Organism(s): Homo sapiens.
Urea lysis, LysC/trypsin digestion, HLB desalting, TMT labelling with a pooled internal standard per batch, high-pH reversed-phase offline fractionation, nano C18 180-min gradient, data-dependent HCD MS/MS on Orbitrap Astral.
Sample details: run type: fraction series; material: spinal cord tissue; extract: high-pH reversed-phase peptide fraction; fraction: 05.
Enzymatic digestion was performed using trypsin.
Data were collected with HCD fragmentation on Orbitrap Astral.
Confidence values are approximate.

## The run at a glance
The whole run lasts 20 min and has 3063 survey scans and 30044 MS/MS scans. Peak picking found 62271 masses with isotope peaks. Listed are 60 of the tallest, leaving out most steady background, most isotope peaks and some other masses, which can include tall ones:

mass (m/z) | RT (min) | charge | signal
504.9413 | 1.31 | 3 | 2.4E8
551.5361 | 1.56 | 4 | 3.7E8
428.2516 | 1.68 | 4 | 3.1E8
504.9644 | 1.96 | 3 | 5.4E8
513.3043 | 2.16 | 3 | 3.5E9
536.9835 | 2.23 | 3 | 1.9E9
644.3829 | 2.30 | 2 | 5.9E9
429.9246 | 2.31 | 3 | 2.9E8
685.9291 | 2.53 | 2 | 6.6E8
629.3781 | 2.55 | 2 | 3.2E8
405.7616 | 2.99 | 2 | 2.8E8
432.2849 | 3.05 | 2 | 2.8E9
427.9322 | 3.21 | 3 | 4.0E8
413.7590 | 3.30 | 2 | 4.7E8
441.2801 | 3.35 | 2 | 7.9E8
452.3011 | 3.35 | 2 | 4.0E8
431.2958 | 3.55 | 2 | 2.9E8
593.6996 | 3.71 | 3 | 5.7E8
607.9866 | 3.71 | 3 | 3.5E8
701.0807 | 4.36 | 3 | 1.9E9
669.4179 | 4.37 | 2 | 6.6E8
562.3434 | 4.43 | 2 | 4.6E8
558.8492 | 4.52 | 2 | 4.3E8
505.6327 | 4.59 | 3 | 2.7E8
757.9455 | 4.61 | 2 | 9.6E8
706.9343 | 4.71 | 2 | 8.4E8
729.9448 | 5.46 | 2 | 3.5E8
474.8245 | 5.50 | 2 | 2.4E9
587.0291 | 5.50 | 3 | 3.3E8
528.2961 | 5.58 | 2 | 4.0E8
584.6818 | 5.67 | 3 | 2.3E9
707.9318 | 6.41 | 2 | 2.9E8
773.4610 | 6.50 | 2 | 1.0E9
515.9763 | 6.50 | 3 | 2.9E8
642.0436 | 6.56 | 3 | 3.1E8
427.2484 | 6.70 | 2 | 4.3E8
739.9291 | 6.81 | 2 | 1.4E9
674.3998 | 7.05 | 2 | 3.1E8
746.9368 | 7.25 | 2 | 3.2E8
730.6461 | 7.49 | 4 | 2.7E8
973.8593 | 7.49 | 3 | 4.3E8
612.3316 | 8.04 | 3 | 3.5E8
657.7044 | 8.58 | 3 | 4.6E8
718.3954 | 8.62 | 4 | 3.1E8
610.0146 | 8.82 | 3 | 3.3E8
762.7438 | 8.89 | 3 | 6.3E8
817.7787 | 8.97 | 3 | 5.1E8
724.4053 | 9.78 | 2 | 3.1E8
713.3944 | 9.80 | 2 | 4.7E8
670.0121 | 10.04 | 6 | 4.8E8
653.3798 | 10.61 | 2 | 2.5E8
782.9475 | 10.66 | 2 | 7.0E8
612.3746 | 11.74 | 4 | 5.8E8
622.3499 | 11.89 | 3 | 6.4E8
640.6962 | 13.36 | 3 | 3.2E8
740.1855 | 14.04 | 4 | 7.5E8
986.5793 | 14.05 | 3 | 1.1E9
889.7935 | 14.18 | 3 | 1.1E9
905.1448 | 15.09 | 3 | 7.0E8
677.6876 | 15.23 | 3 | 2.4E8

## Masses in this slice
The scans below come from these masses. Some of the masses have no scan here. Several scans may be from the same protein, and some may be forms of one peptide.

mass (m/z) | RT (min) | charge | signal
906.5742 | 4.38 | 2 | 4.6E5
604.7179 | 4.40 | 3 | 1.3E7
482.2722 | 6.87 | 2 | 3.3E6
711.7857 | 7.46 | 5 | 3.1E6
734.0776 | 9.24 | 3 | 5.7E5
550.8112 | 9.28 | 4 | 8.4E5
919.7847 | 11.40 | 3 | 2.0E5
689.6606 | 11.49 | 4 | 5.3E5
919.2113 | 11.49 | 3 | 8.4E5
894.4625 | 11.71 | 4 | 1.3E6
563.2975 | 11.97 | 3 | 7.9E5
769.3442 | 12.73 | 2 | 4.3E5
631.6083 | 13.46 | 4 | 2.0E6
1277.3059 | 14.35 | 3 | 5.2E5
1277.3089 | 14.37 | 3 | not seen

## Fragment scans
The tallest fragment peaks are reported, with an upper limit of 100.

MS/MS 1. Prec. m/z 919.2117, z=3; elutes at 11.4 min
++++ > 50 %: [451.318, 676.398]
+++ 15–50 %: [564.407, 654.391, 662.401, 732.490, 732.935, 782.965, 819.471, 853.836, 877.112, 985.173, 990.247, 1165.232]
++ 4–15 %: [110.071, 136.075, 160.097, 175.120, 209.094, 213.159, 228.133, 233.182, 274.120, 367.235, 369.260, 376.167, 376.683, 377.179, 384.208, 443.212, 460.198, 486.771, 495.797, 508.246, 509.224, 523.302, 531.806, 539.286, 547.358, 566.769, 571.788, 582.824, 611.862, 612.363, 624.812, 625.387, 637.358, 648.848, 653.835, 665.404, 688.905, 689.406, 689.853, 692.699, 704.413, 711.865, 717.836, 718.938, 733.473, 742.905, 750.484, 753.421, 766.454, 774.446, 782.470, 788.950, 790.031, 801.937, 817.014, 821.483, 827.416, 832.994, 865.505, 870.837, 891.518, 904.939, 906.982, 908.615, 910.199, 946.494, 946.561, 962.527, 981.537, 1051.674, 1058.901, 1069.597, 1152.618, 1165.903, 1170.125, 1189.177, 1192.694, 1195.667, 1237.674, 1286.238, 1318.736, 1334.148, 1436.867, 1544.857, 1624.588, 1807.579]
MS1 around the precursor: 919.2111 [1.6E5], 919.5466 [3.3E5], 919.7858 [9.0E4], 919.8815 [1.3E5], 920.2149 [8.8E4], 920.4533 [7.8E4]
Assigned peaks: 451.318 is y1, 564.407 is y2, 750.484 is y3, 865.505 is y4, 1192.694 is y7, 369.260 is b1++, 1051.674 is b4, 612.363 is b6++, 676.398 is b7++, 732.935 is b8++, 782.470 is b9++, 367.235 is y3-NH3++, 962.527 is y5-H2O, 443.212 is internal LVDD
ID: [TMTpro]-K[TMTpro]VQSDGQIVLVDDWIK[TMTpro]
Posterior probability: 99%
Protein: ATP-dependent RNA helicase A (DHX9, Q08211)

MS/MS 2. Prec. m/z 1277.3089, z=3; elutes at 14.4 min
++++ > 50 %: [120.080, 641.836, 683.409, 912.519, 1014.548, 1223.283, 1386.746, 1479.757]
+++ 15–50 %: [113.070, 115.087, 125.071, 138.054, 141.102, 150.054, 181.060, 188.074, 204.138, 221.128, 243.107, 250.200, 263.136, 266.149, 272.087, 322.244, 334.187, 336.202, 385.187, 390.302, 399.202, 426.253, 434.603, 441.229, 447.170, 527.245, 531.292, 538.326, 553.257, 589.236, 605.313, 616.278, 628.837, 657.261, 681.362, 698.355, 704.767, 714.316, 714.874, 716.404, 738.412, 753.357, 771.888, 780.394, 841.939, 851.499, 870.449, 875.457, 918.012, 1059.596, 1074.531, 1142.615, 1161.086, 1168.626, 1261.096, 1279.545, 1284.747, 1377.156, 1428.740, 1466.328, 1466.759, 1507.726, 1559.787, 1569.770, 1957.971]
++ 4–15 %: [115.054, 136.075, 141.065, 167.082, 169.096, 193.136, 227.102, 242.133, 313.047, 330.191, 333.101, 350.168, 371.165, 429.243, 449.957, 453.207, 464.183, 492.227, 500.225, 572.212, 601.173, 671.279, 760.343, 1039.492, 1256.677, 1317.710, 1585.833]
Assigned peaks: 716.404 is y7, 912.519 is y9, 1059.596 is y10, 1386.746 is y13, 1585.833 is y15, 841.939 is y16++, 1957.971 is y18, 738.412 is b4, 851.499 is b5, 1014.548 is b6, 1428.740 is b10, 1559.787 is b11, 429.243 is y4-NH3, 1142.615 is y11-H2O, 1168.626 is b8-H2O, 120.080 is imm(F), 136.075 is imm(Y)
ID: [TMTpro]-SFQALYTANQMVNVC[Carbamidomethyl]DPAQPETFPVAQALASR selected as M+1
Posterior probability: 90%
Protein: Alpha-mannosidase 2C1 (MAN2C1, Q9NTJ4)

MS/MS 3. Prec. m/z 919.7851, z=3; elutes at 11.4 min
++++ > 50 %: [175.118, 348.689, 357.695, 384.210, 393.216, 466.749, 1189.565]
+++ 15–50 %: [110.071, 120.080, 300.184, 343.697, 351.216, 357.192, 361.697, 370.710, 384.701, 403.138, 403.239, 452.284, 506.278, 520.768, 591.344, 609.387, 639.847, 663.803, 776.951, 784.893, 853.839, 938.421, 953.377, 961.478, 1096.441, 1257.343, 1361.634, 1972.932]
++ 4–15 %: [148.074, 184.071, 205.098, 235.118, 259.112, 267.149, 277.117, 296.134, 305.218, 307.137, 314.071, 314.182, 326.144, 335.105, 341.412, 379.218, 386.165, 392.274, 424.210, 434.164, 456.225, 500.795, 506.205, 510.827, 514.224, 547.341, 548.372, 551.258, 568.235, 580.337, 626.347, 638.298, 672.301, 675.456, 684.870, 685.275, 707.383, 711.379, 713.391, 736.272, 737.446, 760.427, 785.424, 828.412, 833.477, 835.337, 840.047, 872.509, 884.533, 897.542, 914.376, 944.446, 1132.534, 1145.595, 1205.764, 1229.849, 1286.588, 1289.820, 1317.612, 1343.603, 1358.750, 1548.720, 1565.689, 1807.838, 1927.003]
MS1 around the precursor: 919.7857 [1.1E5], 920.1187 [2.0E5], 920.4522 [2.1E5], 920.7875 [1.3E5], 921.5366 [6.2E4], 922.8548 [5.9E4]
Assigned peaks: 175.118 is y1, 961.478 is y8, 1132.534 is y11, 1189.565 is y12, 1361.634 is y14, 1565.689 is y16, 1972.932 is y19, 314.182 is b3++, 357.695 is b4++, 785.424 is b5, 393.216 is b5++, 466.749 is b6++, 784.893 is b12++, 424.210 is y7-NH3++, 944.446 is y8-NH3, 1286.588 is y13-H2O, 1343.603 is y14-H2O, 672.301 is y14-H2O++, 1807.838 is y18-H2O, 348.689 is b4-H2O++, 384.210 is b5-H2O++, 384.701 is b5-NH3++, 205.098 is internal FG, 296.134 is internal HSA, 110.071 is imm(H), 120.080 is imm(F)
ID: [TMTpro]-ANHSAFLFGFGDGGGGPTQTMLDR
Posterior probability: 90%
Protein: Alpha-mannosidase 2C1 (MAN2C1, Q9NTJ4)

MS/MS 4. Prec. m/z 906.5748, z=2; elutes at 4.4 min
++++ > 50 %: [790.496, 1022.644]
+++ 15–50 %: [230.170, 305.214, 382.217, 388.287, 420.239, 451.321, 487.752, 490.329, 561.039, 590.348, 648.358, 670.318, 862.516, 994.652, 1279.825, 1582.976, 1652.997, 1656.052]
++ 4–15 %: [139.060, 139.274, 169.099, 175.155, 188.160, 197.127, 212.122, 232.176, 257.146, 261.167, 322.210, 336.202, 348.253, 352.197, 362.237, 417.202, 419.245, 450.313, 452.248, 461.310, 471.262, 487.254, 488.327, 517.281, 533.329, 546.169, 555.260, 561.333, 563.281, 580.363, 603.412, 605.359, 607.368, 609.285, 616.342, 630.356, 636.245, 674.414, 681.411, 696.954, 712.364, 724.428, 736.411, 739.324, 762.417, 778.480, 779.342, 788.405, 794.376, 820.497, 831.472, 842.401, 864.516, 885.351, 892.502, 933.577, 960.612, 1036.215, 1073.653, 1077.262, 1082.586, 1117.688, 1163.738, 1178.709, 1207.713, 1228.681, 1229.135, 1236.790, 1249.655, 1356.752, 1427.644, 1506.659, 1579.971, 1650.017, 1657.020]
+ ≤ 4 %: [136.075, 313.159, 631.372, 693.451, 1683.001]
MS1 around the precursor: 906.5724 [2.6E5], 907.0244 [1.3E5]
Assigned peaks: 451.321 is y1, 580.363 is y2, 693.451 is y3, 790.496 is y4, 1279.825 is y6, 696.954 is y7++, 420.239 is b1, 533.329 is b2, 590.348 is b3, 1022.644 is b4, 681.411 is b7++, 994.652 is a4, 603.412 is internal IGK[TMTpro], 305.214 is cleaved tag
ID: [TMTpro]-DIGK[TMTpro]PIEK[TMTpro]
Posterior probability: 99%
Protein: Endothelial differentiation-related factor 1 (EDF1, O60869)

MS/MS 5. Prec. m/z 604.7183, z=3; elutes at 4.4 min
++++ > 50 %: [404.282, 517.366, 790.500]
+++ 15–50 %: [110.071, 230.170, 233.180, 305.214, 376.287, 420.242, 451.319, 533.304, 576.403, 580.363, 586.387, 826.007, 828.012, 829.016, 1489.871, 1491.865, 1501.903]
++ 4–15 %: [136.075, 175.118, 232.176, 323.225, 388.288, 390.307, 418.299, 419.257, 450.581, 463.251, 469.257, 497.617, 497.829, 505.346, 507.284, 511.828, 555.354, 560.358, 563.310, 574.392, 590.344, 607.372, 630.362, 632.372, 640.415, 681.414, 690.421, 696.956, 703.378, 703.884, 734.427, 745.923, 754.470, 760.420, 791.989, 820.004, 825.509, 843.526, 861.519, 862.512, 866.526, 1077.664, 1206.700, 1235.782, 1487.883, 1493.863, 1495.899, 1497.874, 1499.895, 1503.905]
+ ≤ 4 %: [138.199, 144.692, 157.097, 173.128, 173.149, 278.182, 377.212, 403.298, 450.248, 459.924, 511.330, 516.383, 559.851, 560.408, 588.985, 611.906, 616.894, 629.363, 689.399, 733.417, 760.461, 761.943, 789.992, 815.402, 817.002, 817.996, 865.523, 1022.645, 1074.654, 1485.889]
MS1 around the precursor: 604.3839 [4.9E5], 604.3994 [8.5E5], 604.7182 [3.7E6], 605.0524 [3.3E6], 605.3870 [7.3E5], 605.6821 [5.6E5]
Same neutral mass as scan 4, at another charge and at about the same time. The peaks in common include that scan's b1, b3, b4, b7++, y1, y2, y4 and y7++.
Assigned peaks: 451.319 is y1, 580.363 is y2, 790.500 is y4, 611.906 is y5++, 640.415 is y6++, 696.956 is y7++, 420.242 is b1, 590.344 is b3, 1022.645 is b4, 511.828 is b4++, 560.358 is b5++, 616.894 is b6++, 681.414 is b7++, 305.214 is cleaved tag
ID: [TMTpro]-DIGK[TMTpro]PIEK[TMTpro]
Posterior probability: 99%
Protein: Endothelial differentiation-related factor 1 (EDF1, O60869)

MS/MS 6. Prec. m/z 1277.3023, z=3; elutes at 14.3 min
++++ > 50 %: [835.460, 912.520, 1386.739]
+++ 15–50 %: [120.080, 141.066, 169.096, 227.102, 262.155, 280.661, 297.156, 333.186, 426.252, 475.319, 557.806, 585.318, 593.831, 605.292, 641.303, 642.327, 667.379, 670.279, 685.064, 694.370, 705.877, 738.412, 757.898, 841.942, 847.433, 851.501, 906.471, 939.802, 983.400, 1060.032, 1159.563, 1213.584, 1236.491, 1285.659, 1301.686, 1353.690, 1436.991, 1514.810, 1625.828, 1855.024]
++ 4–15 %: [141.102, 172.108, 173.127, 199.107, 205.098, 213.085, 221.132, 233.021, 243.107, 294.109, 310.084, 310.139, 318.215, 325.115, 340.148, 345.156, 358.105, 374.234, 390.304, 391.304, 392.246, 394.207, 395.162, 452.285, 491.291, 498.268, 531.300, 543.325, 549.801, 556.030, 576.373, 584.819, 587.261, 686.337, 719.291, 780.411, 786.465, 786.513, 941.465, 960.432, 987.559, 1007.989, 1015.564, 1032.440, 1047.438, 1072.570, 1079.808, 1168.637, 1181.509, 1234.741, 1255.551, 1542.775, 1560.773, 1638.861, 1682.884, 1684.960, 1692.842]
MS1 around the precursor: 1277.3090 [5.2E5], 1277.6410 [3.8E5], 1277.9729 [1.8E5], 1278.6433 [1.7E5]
Assigned peaks: 262.155 is y2, 333.186 is y3, 912.520 is y9, 1386.739 is y13, 1514.810 is y14, 757.898 is y14++, 1682.884 is y16, 841.942 is y16++, 392.246 is b1, 667.379 is b3, 738.412 is b4, 851.501 is b5, 1301.686 is b9, 1560.773 is b11, 1168.637 is b8-H2O, 1542.775 is b11-H2O, 297.156 is internal PAQ, 394.207 is internal PAQP, 120.080 is imm(F)
ID: [TMTpro]-SFQALYTAN[Deamidated]QMVNVC[Carbamidomethyl]DPAQPETFPVAQALASR
Posterior probability: 90%
Protein: Alpha-mannosidase 2C1 (MAN2C1, Q9NTJ4)

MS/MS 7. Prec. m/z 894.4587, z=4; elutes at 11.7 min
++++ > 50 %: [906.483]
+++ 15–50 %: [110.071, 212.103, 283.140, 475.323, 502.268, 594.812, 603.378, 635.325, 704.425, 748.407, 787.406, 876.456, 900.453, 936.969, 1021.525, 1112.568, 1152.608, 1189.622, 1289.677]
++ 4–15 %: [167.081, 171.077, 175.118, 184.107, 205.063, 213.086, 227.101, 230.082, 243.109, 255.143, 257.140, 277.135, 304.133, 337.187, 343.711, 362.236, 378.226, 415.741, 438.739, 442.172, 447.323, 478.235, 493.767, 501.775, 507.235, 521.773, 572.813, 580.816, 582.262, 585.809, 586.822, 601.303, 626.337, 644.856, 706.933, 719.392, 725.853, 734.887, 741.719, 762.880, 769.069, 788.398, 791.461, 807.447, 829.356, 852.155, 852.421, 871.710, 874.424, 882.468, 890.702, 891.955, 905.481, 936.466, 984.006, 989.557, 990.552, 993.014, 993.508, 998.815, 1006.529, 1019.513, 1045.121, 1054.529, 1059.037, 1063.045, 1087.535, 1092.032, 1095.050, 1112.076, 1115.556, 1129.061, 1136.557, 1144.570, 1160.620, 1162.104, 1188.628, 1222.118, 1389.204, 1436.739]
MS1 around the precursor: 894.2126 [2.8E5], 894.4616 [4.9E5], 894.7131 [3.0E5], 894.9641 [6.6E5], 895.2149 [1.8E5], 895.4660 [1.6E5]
Assigned peaks: none made
ID: not identified

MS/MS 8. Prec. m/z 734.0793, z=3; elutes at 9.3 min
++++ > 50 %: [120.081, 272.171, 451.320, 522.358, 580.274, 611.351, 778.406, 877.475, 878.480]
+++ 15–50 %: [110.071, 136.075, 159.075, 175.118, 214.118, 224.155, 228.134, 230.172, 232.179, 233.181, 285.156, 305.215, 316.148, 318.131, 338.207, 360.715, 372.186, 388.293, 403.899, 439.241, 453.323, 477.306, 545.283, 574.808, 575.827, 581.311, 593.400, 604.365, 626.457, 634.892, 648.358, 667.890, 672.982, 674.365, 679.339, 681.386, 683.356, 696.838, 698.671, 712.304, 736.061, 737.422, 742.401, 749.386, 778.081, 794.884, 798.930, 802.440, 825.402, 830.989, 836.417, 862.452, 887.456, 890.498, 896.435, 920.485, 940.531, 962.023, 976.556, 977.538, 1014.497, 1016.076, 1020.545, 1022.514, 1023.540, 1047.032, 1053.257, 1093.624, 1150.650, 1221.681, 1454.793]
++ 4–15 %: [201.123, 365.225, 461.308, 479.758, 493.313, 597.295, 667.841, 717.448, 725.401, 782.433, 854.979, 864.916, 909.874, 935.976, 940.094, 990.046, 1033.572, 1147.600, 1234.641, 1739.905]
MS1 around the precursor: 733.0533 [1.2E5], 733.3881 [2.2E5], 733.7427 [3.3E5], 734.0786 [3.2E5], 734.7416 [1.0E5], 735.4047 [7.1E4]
Assigned peaks: 451.320 is y1, 522.358 is y2, 593.400 is y3, 580.274 is b2, 679.339 is b3, 778.406 is b4, 877.475 is b5, 976.556 is b6, 1033.572 is b7, 1147.600 is b9, 305.215 is cleaved tag, 878.480 is b5 isotope
ID: [TMTpro]-C[Carbamidomethyl]DVVVVGGGISGMAAAK[TMTpro] selected as M+1
Posterior probability: 99%
Protein: Amine oxidase [flavin-containing] B (MAOB, P27338)

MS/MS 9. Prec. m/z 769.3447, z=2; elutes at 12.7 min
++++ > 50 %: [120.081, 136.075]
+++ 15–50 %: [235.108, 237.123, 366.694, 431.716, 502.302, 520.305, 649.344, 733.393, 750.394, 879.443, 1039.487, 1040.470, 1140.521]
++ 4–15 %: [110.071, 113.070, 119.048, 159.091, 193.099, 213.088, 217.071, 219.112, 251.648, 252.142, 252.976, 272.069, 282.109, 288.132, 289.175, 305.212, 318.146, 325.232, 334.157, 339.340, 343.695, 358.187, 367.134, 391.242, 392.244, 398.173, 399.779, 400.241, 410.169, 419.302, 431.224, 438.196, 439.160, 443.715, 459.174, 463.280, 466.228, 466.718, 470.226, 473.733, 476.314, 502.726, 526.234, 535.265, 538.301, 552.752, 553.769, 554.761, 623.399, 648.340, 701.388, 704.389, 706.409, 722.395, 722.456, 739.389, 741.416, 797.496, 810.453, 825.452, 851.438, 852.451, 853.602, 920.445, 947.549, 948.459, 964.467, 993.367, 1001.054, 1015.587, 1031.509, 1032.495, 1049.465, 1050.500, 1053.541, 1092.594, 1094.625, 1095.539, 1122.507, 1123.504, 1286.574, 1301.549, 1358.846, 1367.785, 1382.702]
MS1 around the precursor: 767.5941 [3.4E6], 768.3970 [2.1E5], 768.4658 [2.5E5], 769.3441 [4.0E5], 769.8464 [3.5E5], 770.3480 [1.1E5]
Assigned peaks: none made
ID: no peptide assigned

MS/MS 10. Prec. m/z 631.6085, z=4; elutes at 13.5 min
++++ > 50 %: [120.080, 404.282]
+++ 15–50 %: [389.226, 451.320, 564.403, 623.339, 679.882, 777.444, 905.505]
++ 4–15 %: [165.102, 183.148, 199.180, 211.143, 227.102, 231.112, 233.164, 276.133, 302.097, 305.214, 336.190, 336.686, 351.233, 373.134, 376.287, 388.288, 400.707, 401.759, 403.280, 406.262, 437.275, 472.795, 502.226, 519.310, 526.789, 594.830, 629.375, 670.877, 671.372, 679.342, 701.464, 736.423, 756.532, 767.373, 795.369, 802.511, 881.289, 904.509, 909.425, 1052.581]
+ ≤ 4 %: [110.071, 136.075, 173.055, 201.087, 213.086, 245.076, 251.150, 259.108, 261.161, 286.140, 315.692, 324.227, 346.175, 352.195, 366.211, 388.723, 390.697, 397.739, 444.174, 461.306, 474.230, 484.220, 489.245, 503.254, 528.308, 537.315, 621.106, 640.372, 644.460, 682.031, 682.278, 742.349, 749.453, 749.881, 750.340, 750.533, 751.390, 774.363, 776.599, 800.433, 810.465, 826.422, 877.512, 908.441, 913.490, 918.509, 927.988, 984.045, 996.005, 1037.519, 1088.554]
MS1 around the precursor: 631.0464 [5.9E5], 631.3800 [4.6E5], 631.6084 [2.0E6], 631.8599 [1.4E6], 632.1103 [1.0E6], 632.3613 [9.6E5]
Assigned peaks: 451.320 is y1, 564.403 is y2, 701.464 is y3, 351.233 is y3++, 802.511 is y4, 401.759 is y4++, 437.275 is y5++, 472.795 is y6++, 537.315 is y7++, 594.830 is y8++, 623.339 is y9++, 679.882 is y10++, 736.423 is y11++, 404.282 is b1, 777.444 is b4, 905.505 is b5, 1052.581 is b6, 528.308 is y7-H2O++, 670.877 is y10-H2O++, 671.372 is y10-NH3++, 376.287 is a1, 749.453 is a4, 877.512 is a5, 173.055 is internal GD, 201.087 is internal EA, 227.102 is internal PE, 233.164 is internal FL-CO, 245.076 is internal DE, 251.150 is internal HL, 261.161 is internal FL, 276.133 is internal FQ, 286.140 is internal IGD, 302.097 is internal GDE, 352.195 is internal THL, 373.134 is internal GDEA, 502.226 is internal PEFQ, 110.071 is imm(H), 120.080 is imm(F), 305.214 is cleaved tag
ID: [TMTpro]-VPEFQFLIGDEAATHLK[TMTpro]
Posterior probability: 99%
Protein: Mannose-6-phosphate isomerase (MPI, P34949)

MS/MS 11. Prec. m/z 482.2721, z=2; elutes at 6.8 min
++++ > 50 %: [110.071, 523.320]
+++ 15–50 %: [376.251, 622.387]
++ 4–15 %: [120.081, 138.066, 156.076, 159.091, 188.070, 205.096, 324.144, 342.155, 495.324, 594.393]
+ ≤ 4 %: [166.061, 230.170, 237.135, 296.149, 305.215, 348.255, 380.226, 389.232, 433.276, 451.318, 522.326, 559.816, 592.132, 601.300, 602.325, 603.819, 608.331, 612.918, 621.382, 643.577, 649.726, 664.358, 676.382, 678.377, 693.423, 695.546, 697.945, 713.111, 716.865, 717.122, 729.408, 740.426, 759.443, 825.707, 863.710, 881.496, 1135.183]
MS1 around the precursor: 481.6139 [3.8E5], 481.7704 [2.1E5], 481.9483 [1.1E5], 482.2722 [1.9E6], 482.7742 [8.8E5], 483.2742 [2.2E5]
Assigned peaks: none made
ID: no confident match

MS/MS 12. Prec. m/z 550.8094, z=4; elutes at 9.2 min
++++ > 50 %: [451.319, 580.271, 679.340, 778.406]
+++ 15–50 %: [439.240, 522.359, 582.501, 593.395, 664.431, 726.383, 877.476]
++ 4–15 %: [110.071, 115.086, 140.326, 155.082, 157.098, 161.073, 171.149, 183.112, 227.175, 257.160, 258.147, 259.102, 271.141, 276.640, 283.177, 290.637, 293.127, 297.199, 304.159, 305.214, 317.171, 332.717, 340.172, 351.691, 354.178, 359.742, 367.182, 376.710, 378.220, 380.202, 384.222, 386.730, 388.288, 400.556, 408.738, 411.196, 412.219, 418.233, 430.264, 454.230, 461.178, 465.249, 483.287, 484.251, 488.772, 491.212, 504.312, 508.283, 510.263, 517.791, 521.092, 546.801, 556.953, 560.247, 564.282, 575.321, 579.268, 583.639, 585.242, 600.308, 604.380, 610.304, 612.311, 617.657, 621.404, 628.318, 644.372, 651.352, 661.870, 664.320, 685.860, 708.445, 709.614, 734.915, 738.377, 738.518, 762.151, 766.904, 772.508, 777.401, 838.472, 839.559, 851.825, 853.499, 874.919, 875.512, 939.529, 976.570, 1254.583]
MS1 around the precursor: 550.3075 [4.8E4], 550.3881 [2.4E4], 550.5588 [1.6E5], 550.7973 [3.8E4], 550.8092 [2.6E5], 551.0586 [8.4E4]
Assigned peaks: 451.319 is y1, 522.359 is y2, 593.395 is y3, 297.199 is y3++, 664.431 is y4, 332.717 is y4++, 939.529 is y7, 661.870 is y12++, 465.249 is b1, 580.271 is b2, 679.340 is b3, 778.406 is b4, 877.476 is b5, 418.233 is y6-NH3++, 546.801 is y9-NH3++, 575.321 is y10-NH3++, 651.352 is a3, 157.098 is internal VG, 258.147 is internal GIS, 271.141 is internal VGGG, 305.214 is cleaved tag
ID: [TMTpro]-C[Carbamidomethyl]DVVVVGGGISGMAAAK[TMTpro] selected as M+1
Posterior probability: 99%
Protein: Amine oxidase [flavin-containing] B (MAOB, P27338)

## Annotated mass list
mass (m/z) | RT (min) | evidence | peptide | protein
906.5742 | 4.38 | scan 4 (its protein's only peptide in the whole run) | [TMTpro]-DIGK[TMTpro]PIEK[TMTpro] | EDF1 (rests on one peptide)
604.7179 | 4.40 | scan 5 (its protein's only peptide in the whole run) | [TMTpro]-DIGK[TMTpro]PIEK[TMTpro] | EDF1 (rests on one peptide)
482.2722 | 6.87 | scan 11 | unknown | -
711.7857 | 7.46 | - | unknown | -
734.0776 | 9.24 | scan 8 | [TMTpro]-C[Carbamidomethyl]DVVVVGGGISGMAAAK[TMTpro] selected as M+1 | MAOB
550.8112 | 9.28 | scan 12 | [TMTpro]-C[Carbamidomethyl]DVVVVGGGISGMAAAK[TMTpro] selected as M+1 | MAOB
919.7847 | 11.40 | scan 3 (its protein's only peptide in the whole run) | [TMTpro]-ANHSAFLFGFGDGGGGPTQTMLDR | MAN2C1 (rests on one peptide)
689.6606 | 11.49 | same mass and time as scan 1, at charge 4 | [TMTpro]-K[TMTpro]VQSDGQIVLVDDWIK[TMTpro] | DHX9
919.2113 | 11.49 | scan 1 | [TMTpro]-K[TMTpro]VQSDGQIVLVDDWIK[TMTpro] | DHX9
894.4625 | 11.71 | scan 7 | unknown | -
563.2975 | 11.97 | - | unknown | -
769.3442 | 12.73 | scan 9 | unknown | -
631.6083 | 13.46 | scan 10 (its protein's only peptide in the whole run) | [TMTpro]-VPEFQFLIGDEAATHLK[TMTpro] | MPI (rests on one peptide)
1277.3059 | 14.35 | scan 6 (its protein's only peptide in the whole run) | [TMTpro]-SFQALYTAN[Deamidated]QMVNVC[Carbamidomethyl]DPAQPETFPVAQALASR | MAN2C1 (rests on one peptide)
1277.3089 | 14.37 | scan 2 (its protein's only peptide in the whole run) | [TMTpro]-SFQALYTANQMVNVC[Carbamidomethyl]DPAQPETFPVAQALASR selected as M+1 | MAN2C1 (rests on one peptide)

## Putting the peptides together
- Scans 2, 3 and 6: 2 peptides of Alpha-mannosidase 2C1 (MAN2C1, Q9NTJ4). These scans cover residues 209-240 and 452-475 of its 1040 residues.